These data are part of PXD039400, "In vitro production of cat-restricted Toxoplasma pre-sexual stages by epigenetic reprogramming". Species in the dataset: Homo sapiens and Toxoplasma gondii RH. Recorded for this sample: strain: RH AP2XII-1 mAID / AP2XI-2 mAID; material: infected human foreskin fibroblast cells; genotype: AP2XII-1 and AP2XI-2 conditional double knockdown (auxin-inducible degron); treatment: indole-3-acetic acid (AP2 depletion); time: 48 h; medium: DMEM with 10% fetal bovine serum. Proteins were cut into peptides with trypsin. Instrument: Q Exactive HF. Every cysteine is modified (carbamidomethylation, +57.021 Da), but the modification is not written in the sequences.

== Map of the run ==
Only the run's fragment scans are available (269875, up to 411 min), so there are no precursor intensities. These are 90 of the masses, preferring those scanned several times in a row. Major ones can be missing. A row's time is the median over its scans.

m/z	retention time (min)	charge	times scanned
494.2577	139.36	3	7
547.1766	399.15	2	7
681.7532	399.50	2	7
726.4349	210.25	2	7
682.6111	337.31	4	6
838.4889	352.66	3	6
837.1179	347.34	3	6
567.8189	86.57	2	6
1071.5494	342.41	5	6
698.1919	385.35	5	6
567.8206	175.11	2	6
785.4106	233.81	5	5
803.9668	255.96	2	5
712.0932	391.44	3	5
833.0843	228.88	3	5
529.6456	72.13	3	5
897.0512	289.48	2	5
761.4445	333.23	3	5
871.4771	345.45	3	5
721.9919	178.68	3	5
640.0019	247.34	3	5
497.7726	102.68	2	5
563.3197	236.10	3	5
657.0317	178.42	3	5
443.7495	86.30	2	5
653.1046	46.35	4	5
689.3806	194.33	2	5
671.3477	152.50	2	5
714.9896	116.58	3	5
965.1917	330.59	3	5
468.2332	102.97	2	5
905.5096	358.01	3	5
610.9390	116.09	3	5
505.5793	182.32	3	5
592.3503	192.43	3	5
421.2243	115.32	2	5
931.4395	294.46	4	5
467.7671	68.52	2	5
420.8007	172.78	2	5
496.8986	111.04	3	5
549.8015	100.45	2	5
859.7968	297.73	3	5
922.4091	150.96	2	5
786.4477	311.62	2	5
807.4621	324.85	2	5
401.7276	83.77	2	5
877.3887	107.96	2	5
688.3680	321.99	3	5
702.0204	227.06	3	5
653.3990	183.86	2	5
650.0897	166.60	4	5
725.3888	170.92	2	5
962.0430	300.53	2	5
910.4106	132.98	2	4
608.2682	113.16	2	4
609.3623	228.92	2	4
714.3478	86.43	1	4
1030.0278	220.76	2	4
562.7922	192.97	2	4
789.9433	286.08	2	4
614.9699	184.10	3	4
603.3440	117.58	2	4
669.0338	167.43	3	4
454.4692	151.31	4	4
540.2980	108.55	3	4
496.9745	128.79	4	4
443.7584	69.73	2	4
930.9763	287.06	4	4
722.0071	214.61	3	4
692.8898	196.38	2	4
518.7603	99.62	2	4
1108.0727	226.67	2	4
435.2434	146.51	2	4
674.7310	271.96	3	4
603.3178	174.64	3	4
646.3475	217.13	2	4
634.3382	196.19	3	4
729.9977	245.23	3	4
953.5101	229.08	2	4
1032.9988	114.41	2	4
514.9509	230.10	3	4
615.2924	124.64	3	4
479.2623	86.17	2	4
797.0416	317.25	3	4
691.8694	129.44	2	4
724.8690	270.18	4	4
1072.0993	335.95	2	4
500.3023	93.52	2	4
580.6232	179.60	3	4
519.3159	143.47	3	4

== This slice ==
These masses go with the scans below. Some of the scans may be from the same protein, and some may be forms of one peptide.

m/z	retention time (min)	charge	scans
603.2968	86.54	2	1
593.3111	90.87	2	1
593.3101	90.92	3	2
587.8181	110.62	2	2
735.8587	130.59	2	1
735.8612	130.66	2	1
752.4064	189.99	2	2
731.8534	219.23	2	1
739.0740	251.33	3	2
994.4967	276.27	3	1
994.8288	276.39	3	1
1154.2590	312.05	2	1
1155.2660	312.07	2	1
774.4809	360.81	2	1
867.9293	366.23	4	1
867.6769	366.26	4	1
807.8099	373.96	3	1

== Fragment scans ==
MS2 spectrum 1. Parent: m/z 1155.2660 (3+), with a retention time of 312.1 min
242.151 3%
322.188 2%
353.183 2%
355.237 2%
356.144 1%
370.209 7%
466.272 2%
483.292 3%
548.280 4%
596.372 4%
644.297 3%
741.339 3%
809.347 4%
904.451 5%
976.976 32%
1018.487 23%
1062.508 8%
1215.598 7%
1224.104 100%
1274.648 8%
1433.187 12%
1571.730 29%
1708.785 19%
Putative peptide: LQQLIFGDVPPAAFLAAHSFSVNSSLSDSTGQR picked at isotope +3 (probable)
Annotated peaks: 242.151: b2, 353.183: b3-NH3, 355.237: internal QLI, 370.209: b3, 466.272: b4-NH3, 483.292: b4, 548.280: y5, 596.372: b5, 1215.598: y24-NH3 2+, 1224.104: y24 2+, 1433.187: y28 2+, 1571.730: y15, 1708.785: y16

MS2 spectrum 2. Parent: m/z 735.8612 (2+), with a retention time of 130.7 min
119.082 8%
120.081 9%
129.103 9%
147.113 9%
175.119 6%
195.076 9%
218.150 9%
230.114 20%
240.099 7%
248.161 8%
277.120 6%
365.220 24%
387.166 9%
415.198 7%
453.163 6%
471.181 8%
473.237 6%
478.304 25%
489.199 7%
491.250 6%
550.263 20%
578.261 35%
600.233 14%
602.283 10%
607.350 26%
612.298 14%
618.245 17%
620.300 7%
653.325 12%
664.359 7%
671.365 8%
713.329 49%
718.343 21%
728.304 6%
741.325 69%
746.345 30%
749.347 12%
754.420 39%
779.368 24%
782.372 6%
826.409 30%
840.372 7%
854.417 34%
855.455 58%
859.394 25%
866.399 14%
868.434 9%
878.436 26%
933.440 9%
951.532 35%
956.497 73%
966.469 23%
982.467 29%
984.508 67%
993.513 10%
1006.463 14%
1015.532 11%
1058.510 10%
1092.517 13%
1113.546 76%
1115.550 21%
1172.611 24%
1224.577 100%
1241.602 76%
Putative peptide: TQQEETFELFAK (confident)
Annotated peaks: 120.081: imm(F), 129.103: y1-H2O, 147.113: y1, 218.150: y2, 230.114: b2, 365.220: y3, 478.304: y4, 491.250: internal TFEL, 607.350: y5, 612.298: y10-H2O 2+, 754.420: y6, 855.455: y7, 984.508: y8, 1113.546: y9, 1224.577: y10-NH3, 1241.602: y10

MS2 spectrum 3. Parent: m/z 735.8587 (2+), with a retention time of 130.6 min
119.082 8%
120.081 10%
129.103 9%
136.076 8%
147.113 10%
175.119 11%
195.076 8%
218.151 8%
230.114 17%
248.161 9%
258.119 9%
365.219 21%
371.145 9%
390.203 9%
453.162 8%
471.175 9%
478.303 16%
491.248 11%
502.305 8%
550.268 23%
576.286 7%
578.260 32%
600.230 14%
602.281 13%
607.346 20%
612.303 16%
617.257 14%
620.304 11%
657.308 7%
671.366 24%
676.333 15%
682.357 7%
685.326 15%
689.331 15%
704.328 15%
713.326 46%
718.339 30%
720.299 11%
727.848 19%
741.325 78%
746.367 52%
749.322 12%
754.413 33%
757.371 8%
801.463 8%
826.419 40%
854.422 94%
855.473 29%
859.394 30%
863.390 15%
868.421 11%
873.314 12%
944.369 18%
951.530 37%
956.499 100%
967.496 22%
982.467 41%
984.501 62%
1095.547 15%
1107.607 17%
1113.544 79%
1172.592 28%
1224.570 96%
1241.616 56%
Same precursor as scan 2 and at about the same time. The peaks in common include that scan's y3, y4, y5, y6, y7, y8, y9 and y10.
Putative peptide: TQQEETFELFAK (confident)
Annotated peaks: 120.081: imm(F), 129.103: y1-H2O, 147.113: y1, 218.151: y2, 230.114: b2, 365.219: y3, 390.203: internal FEL, 478.303: y4, 491.248: internal TFEL, 607.346: y5, 612.303: y10-H2O 2+, 676.333: y11-H2O 2+, 685.326: y11 2+, 754.413: y6, 855.473: y7, 984.501: y8, 1095.547: y9-H2O, 1113.544: y9, 1224.570: y10-NH3, 1241.616: y10

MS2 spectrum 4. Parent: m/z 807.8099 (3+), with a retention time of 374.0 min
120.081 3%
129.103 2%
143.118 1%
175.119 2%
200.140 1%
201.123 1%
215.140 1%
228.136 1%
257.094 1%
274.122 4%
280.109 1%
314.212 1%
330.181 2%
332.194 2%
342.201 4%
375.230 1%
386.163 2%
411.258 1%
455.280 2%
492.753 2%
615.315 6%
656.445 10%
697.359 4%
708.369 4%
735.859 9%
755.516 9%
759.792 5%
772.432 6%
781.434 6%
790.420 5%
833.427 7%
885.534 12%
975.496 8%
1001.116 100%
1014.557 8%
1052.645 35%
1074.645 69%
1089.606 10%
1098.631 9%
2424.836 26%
Putative peptide: LCFPTVRPVVLSPAEVAALLLR (probable)
Annotated peaks: 120.081: imm(F), 175.119: y1, 201.123: internal TV, 274.122: b2, 656.445: y6, 755.516: y7, 1001.116: y19 2+, 1052.645: y10, 1074.645: y20 2+

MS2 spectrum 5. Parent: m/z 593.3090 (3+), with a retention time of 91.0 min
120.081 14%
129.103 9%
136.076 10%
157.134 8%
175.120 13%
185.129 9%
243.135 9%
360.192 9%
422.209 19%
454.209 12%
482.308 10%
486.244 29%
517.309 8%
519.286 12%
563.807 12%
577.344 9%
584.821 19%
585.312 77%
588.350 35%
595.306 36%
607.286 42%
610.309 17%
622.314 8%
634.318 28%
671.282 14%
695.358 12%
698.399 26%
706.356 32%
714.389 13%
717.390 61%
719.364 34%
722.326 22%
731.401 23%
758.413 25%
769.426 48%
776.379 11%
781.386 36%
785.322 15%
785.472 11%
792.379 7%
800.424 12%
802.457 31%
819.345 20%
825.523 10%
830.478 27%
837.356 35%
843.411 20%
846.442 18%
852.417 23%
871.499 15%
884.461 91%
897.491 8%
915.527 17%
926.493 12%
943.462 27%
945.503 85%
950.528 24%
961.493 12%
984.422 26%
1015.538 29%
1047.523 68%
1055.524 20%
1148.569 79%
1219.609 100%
Putative peptide: LATSSVATYDAIVSHSR (confident)
Annotated peaks: 136.076: imm(Y), 157.134: a2, 175.120: y1, 185.129: b2, 486.244: y4, 585.312: y5, 610.309: y11 2+, 698.399: y6, 731.401: b8, 884.461: y8, 1047.523: y9, 1148.569: y10, 1219.609: y11

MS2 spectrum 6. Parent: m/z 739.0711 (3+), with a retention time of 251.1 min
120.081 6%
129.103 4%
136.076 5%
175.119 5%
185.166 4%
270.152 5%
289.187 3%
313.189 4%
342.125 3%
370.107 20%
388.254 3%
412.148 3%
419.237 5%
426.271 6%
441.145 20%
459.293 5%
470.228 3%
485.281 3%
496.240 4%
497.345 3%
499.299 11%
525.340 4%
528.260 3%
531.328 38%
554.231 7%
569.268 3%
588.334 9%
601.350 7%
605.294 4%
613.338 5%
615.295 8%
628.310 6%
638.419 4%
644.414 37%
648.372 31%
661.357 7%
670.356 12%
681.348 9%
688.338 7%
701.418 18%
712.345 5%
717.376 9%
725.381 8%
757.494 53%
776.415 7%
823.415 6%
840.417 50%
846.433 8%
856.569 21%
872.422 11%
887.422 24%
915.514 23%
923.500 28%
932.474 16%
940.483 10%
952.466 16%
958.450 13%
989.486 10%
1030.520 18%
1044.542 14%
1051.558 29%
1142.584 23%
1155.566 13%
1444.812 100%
Putative peptide: GQGGEITKPAYEQVLLGVLSR (probable)
Annotated peaks: 136.076: imm(Y), 175.119: y1, 412.148: b5-NH3, 531.328: y5, 644.414: y6, 688.338: internal PAYEQV, 757.494: y7, 856.569: y8, 1444.812: y13
Likely co-fragmented peptide: VLVNVLTSDQTEDVLEAVAAK/3 at m/z 738.73, with 289.187: y3, 388.254: y4, 426.271: b4, 459.293: y5, 525.340: b5, 588.334: y6, 701.418: y7, 915.514: y9

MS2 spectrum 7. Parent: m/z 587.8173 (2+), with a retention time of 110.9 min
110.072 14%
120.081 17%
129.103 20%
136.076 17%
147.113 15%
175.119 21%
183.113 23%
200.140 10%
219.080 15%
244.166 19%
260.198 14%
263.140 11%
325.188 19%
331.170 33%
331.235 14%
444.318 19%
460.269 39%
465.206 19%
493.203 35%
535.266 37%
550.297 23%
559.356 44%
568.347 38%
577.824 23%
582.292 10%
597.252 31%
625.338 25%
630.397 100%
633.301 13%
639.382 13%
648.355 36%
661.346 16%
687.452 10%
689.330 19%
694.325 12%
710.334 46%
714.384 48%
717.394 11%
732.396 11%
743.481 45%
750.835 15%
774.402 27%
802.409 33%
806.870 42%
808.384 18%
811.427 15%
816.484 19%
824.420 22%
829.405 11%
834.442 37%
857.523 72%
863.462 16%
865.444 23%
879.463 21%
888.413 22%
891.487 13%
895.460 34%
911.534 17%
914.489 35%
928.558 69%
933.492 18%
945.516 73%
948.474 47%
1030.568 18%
Putative peptide: DMANLAVATIR (confident)
Annotated peaks: 175.119: y1, 219.080: a2, 559.356: y5, 630.397: y6, 743.481: y7, 857.523: y8, 911.534: y9-NH3, 928.558: y9

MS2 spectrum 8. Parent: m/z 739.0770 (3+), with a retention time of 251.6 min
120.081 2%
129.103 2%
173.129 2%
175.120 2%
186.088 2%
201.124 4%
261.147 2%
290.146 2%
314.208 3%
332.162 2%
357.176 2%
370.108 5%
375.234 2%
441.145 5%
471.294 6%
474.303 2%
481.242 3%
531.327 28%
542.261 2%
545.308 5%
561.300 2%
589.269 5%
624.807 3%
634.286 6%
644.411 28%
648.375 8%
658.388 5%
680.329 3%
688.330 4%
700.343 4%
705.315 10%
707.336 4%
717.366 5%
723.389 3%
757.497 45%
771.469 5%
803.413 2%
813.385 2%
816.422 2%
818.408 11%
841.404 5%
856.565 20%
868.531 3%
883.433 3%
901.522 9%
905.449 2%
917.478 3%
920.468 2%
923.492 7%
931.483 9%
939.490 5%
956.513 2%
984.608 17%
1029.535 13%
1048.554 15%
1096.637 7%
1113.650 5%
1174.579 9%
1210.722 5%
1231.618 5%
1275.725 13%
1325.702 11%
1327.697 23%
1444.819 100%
The same precursor as scan 6. The peaks in common include that scan's y1, y5, y6, y7, y8 and y13.
Putative peptide: GQGGEITKPAYEQVLLGVLSR (confident)
Annotated peaks: 173.129: internal LS-CO, 175.120: y1, 186.088: b2, 201.124: internal LS, 332.162: internal PAY, 357.176: internal EQV, 375.234: y3, 474.303: y4, 531.327: y5, 542.261: b6, 644.411: y6, 680.329: b13 2+, 688.330: internal PAYEQV, 757.497: y7, 856.565: y8, 939.490: b10, 984.608: y9, 1096.637: y10-NH3, 1113.650: y10, 1231.618: b12, 1444.819: y13

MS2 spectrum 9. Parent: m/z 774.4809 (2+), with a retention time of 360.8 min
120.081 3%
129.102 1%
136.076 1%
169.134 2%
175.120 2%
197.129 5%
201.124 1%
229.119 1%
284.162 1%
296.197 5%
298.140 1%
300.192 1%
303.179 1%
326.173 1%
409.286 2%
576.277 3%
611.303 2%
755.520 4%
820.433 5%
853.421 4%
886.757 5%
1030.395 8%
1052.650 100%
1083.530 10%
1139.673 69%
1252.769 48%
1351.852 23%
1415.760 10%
Compared with scan 4, this peptide measures about 873.46 Da lighter. Shared peaks include scan 4's y1, y7 and y10.
Putative peptide: PVVLSPAEVAALLLR (probable)
Annotated peaks: 169.134: a2, 175.120: y1, 197.129: b2, 201.124: internal LS, 229.119: internal EV, 296.197: b3, 298.140: internal PAE, 300.192: internal VLS, 409.286: b4, 755.520: y7, 1052.650: y10, 1139.673: y11, 1252.769: y12, 1351.852: y13

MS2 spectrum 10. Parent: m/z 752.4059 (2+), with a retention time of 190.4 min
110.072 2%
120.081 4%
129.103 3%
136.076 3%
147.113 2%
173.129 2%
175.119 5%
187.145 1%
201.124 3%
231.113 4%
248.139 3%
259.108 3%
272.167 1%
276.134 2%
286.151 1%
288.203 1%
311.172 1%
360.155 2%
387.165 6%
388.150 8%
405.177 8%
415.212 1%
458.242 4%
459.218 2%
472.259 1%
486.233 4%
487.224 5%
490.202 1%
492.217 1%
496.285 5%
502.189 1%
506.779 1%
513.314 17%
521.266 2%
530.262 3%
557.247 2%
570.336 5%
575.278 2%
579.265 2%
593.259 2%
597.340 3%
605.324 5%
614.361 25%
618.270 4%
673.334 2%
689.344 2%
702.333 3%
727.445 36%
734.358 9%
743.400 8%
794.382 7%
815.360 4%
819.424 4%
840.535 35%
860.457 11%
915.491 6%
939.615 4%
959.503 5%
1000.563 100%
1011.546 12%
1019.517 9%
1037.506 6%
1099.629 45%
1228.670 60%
Putative peptide: QFEVCLITPLQR (confident)
Annotated peaks: 120.081: imm(F), 175.119: y1, 248.139: a2, 259.108: b2-NH3, 276.134: b2, 286.151: y2-NH3, 387.165: b3-H2O, 388.150: b3-NH3, 405.177: b3, 486.233: b4-H2O, 496.285: y4-NH3, 513.314: y4, 597.340: y5-NH3, 614.361: y5, 727.445: y6, 743.400: precursor-H2O 2+, 840.535: y7, 1000.563: y8, 1099.629: y9, 1228.670: y10

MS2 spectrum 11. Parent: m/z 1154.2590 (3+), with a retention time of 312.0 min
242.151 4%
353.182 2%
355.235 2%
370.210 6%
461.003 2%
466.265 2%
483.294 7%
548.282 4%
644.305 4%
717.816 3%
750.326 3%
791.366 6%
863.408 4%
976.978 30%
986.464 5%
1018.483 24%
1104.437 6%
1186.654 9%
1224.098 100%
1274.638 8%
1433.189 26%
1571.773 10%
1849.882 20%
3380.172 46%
Putative peptide: LQQLIFGDVPPAAFLAAHSFSVNSSLSDSTGQR (probable)
Annotated peaks: 242.151: b2, 353.182: b3-NH3, 355.235: internal QLI, 370.210: b3, 466.265: b4-NH3, 483.294: b4, 548.282: y5, 750.326: y7, 863.408: y8, 1224.098: y24 2+, 1433.189: y28 2+

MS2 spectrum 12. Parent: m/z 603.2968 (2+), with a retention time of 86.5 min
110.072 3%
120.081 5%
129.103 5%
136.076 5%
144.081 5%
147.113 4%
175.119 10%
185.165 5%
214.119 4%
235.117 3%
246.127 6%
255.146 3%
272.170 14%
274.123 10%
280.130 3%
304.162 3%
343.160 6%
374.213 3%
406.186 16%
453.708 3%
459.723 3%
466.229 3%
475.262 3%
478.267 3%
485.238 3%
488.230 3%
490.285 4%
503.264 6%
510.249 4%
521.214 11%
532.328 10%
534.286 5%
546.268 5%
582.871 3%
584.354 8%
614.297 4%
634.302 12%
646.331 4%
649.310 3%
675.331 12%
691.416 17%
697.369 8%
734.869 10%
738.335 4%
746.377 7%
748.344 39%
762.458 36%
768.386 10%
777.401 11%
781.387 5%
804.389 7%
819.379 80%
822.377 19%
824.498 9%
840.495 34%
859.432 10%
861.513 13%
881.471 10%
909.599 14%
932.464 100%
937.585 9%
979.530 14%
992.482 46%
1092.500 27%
Putative peptide: LCLANLDACR (confident)
Annotated peaks: 175.119: y1, 246.127: a2, 274.123: b2, 343.160: internal NLD, 406.186: y3, 521.214: y4, 634.302: y5, 748.344: y6, 819.379: y7, 932.464: y8, 1092.500: y9

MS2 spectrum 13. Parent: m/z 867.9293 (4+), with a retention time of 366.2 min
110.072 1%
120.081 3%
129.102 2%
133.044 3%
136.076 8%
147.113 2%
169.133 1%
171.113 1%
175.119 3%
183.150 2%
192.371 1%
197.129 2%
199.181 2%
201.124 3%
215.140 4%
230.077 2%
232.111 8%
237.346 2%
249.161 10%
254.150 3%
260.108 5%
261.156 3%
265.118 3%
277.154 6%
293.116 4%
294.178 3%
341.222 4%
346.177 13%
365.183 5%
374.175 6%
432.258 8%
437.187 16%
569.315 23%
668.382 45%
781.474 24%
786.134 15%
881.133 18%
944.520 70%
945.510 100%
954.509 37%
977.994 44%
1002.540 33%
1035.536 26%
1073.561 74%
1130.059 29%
Putative peptide: LYCVYEPEFLHLCTAGQAELEYLVHSVAR picked at isotope +1 (probable)
Annotated peaks: 110.072: imm(H), 120.081: imm(F), 133.044: imm(C(cam)), 136.076: imm(Y), 171.113: internal VA, 175.119: y1, 232.111: internal CV-CO, 249.161: a2, 260.108: internal CV, 261.156: y7 3+, 277.154: b2, 432.258: y4, 437.187: b3, 569.315: y5, 668.382: y6, 781.474: y7, 944.520: y8, 1073.561: y9

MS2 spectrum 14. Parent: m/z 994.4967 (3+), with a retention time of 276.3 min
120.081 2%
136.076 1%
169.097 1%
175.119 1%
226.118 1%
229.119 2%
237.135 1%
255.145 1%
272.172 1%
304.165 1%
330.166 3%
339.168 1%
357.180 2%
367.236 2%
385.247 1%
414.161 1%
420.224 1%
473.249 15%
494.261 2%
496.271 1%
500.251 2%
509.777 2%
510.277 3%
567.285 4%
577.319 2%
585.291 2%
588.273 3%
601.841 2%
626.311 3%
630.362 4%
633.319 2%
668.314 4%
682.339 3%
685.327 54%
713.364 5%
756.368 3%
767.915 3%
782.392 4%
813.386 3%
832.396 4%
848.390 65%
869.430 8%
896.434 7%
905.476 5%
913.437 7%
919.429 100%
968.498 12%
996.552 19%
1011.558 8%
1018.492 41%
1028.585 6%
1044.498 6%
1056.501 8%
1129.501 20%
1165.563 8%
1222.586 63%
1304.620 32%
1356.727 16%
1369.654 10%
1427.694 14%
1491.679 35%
Putative peptide: VETPSATSTGPGLVLDSFGFVAYPDSNPR (confident)
Annotated peaks: 120.081: imm(F), 136.076: imm(Y), 175.119: y1, 229.119: b2, 255.145: y2-NH3, 272.172: y2, 304.165: internal GFV, 330.166: b3, 357.180: internal TPSA, 367.236: internal PGLV, 414.161: internal PDSN, 473.249: y4, 585.291: b6, 588.273: y5, 685.327: y6, 848.390: y7, 919.429: y8, 1018.492: y9, 1165.563: y10, 1222.586: y11, 1369.654: y12

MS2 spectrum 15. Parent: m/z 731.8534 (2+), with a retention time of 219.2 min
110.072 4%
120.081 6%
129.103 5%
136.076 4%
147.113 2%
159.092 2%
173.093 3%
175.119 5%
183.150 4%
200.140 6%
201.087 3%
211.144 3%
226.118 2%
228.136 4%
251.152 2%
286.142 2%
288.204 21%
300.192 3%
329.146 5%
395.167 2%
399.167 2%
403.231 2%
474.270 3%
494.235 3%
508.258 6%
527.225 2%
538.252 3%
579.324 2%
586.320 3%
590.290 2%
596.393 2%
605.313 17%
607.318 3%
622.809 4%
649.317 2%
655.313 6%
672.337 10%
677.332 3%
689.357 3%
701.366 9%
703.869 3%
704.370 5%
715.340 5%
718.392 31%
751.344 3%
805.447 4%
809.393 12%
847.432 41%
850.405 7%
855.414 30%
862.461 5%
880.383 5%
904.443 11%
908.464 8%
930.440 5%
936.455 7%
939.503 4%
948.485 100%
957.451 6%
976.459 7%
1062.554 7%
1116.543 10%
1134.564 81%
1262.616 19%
Putative peptide: AEQWTELMADLR (confident)
Annotated peaks: 159.092: imm(W), 173.093: a2, 175.119: y1, 201.087: b2, 288.204: y2, 329.146: b3, 403.231: y3, 474.270: y4, 605.313: y5, 622.809: y10-H2O 2+, 701.366: y6-NH3, 718.392: y6, 847.432: y7, 948.485: y8, 1116.543: y9-H2O, 1134.564: y9, 1262.616: y10

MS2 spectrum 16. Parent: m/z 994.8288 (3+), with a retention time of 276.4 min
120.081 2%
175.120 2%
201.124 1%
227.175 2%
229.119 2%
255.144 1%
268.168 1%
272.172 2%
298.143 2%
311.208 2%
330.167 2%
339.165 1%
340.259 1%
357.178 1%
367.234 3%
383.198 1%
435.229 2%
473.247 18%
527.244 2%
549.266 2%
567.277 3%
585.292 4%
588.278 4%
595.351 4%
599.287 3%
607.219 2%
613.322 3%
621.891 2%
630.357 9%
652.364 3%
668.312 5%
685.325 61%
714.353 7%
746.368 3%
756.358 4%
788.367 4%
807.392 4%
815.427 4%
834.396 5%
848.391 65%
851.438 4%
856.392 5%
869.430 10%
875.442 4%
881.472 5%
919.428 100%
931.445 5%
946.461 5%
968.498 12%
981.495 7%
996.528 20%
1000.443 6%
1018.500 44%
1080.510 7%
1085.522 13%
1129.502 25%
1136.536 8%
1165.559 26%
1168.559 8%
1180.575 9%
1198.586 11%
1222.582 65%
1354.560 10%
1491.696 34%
Putative peptide: VETPSATSTGPGLVLDSFGFVAYPDSNPR picked at isotope +1 (confident)
Annotated peaks: 120.081: imm(F), 175.120: y1, 201.124: a2, 229.119: b2, 255.144: y2-NH3, 268.168: internal PGL, 272.172: y2, 330.167: b3, 357.178: internal TPSA, 367.234: internal PGLV, 473.247: y4, 567.277: b6-H2O, 585.292: b6, 588.278: y5, 595.351: internal PGLVLD, 668.312: b7-H2O, 685.325: y6, 834.396: y15-NH3 2+, 848.391: y7, 856.392: b9-H2O, 919.428: y8, 931.445: b10, 968.498: y18-H2O 2+, 1018.500: y9, 1085.522: b12, 1165.559: y10, 1180.575: b13-H2O, 1198.586: b13, 1222.582: y11

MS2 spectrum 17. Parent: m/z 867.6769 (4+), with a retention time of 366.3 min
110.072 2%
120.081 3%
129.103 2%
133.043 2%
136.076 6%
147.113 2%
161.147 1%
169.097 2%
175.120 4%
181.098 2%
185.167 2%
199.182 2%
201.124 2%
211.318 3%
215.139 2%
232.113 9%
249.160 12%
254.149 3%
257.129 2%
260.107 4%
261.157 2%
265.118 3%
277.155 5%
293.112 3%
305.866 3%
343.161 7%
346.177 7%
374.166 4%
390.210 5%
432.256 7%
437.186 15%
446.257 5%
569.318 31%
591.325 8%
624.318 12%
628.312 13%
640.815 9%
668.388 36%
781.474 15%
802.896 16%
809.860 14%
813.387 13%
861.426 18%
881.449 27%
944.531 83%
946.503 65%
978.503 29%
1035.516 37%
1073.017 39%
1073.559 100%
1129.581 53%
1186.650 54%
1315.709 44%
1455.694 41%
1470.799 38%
Putative peptide: LYCVYEPEFLHLCTAGQAELEYLVHSVAR (probable)
Annotated peaks: 110.072: imm(H), 120.081: imm(F), 133.043: imm(C(cam)), 136.076: imm(Y), 175.120: y1, 232.113: internal CV-CO, 249.160: a2, 260.107: internal CV, 261.157: y7 3+, 265.118: internal YE-CO, 277.155: b2, 293.112: internal YE, 432.256: y4, 437.186: b3, 569.318: y5, 624.318: internal PEFLH, 668.388: y6, 781.474: y7, 944.531: y8, 1073.559: y9, 1186.650: y10, 1315.709: y11

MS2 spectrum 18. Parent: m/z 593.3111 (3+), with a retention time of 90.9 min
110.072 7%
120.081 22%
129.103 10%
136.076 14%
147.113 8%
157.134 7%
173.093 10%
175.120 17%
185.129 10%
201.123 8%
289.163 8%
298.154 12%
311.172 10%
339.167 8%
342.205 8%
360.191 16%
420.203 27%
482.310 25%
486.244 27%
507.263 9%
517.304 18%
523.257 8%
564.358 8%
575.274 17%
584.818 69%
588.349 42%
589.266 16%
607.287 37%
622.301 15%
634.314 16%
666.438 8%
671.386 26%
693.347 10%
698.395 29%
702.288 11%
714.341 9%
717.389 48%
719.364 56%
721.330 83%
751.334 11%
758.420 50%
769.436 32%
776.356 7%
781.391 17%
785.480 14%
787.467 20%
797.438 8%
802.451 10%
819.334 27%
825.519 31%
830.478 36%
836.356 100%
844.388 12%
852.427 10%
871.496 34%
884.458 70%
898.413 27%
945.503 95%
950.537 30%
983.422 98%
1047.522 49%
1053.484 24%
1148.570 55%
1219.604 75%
Same precursor as scan 5 and at about the same time. Recurring here: scan 5's b2, y1, y4, y6, y8, y9, y10 and y11.
Putative peptide: LATSSVATYDAIVSHSR (confident)
Annotated peaks: 110.072: imm(H), 136.076: imm(Y), 157.134: a2, 175.120: y1, 185.129: b2, 486.244: y4, 698.395: y6, 769.436: y7, 884.458: y8, 1047.522: y9, 1148.570: y10, 1219.604: y11

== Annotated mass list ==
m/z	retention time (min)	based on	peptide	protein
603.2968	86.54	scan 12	LCLANLDACR	Putative transmembrane protein (A0A125YJ25)
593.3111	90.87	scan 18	LATSSVATYDAIVSHSR	Sulfurtransferase (B6KR90)
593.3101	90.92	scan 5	LATSSVATYDAIVSHSR	Sulfurtransferase (B6KR90)
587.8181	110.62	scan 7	DMANLAVATIR	Putative transmembrane protein (A0A125YJ25)
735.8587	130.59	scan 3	TQQEETFELFAK	Putative transmembrane protein (A0A125YJ25)
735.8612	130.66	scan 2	TQQEETFELFAK	Putative transmembrane protein (A0A125YJ25)
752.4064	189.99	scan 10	QFEVCLITPLQR	Putative transmembrane protein (A0A125YJ25)
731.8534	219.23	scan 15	AEQWTELMADLR	Putative transmembrane protein (A0A125YJ25)
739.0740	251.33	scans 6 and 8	GQGGEITKPAYEQVLLGVLSR	Putative transmembrane protein (A0A125YJ25)
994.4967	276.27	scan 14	VETPSATSTGPGLVLDSFGFVAYPDSNPR	Putative transmembrane protein (A0A125YJ25)
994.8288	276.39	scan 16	VETPSATSTGPGLVLDSFGFVAYPDSNPR picked at isotope +1	Putative transmembrane protein (A0A125YJ25)
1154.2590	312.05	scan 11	LQQLIFGDVPPAAFLAAHSFSVNSSLSDSTGQR	Putative transmembrane protein (A0A125YJ25)
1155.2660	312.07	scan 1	LQQLIFGDVPPAAFLAAHSFSVNSSLSDSTGQR picked at isotope +3	Putative transmembrane protein (A0A125YJ25)
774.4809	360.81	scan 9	PVVLSPAEVAALLLR	Sulfurtransferase (B6KR90)
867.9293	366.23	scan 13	LYCVYEPEFLHLCTAGQAELEYLVHSVAR picked at isotope +1	Putative transmembrane protein (A0A125YJ25)
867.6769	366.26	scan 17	LYCVYEPEFLHLCTAGQAELEYLVHSVAR	Putative transmembrane protein (A0A125YJ25)
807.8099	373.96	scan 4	LCFPTVRPVVLSPAEVAALLLR	Sulfurtransferase (B6KR90)

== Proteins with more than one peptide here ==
- Scans 1, 2, 3, 6, 7, 8, 10, 11, 12, 13, 14, 15, 16 and 17: 9 peptides of Putative transmembrane protein (BN1205_014290, A0A125YJ25, Toxoplasma gondii). These scans cover residues 1356-1366, 1380-1424, 1432-1443, 1472-1500, 1521-1551, 1568-1596 and 1642-1653 of its 1771 residues.
- Scans 4, 5, 9 and 18: 3 peptides of Sulfurtransferase (BN1205_107350, B6KR90, Toxoplasma gondii). These scans cover residues 4-25 and 387-403 of its 639 residues.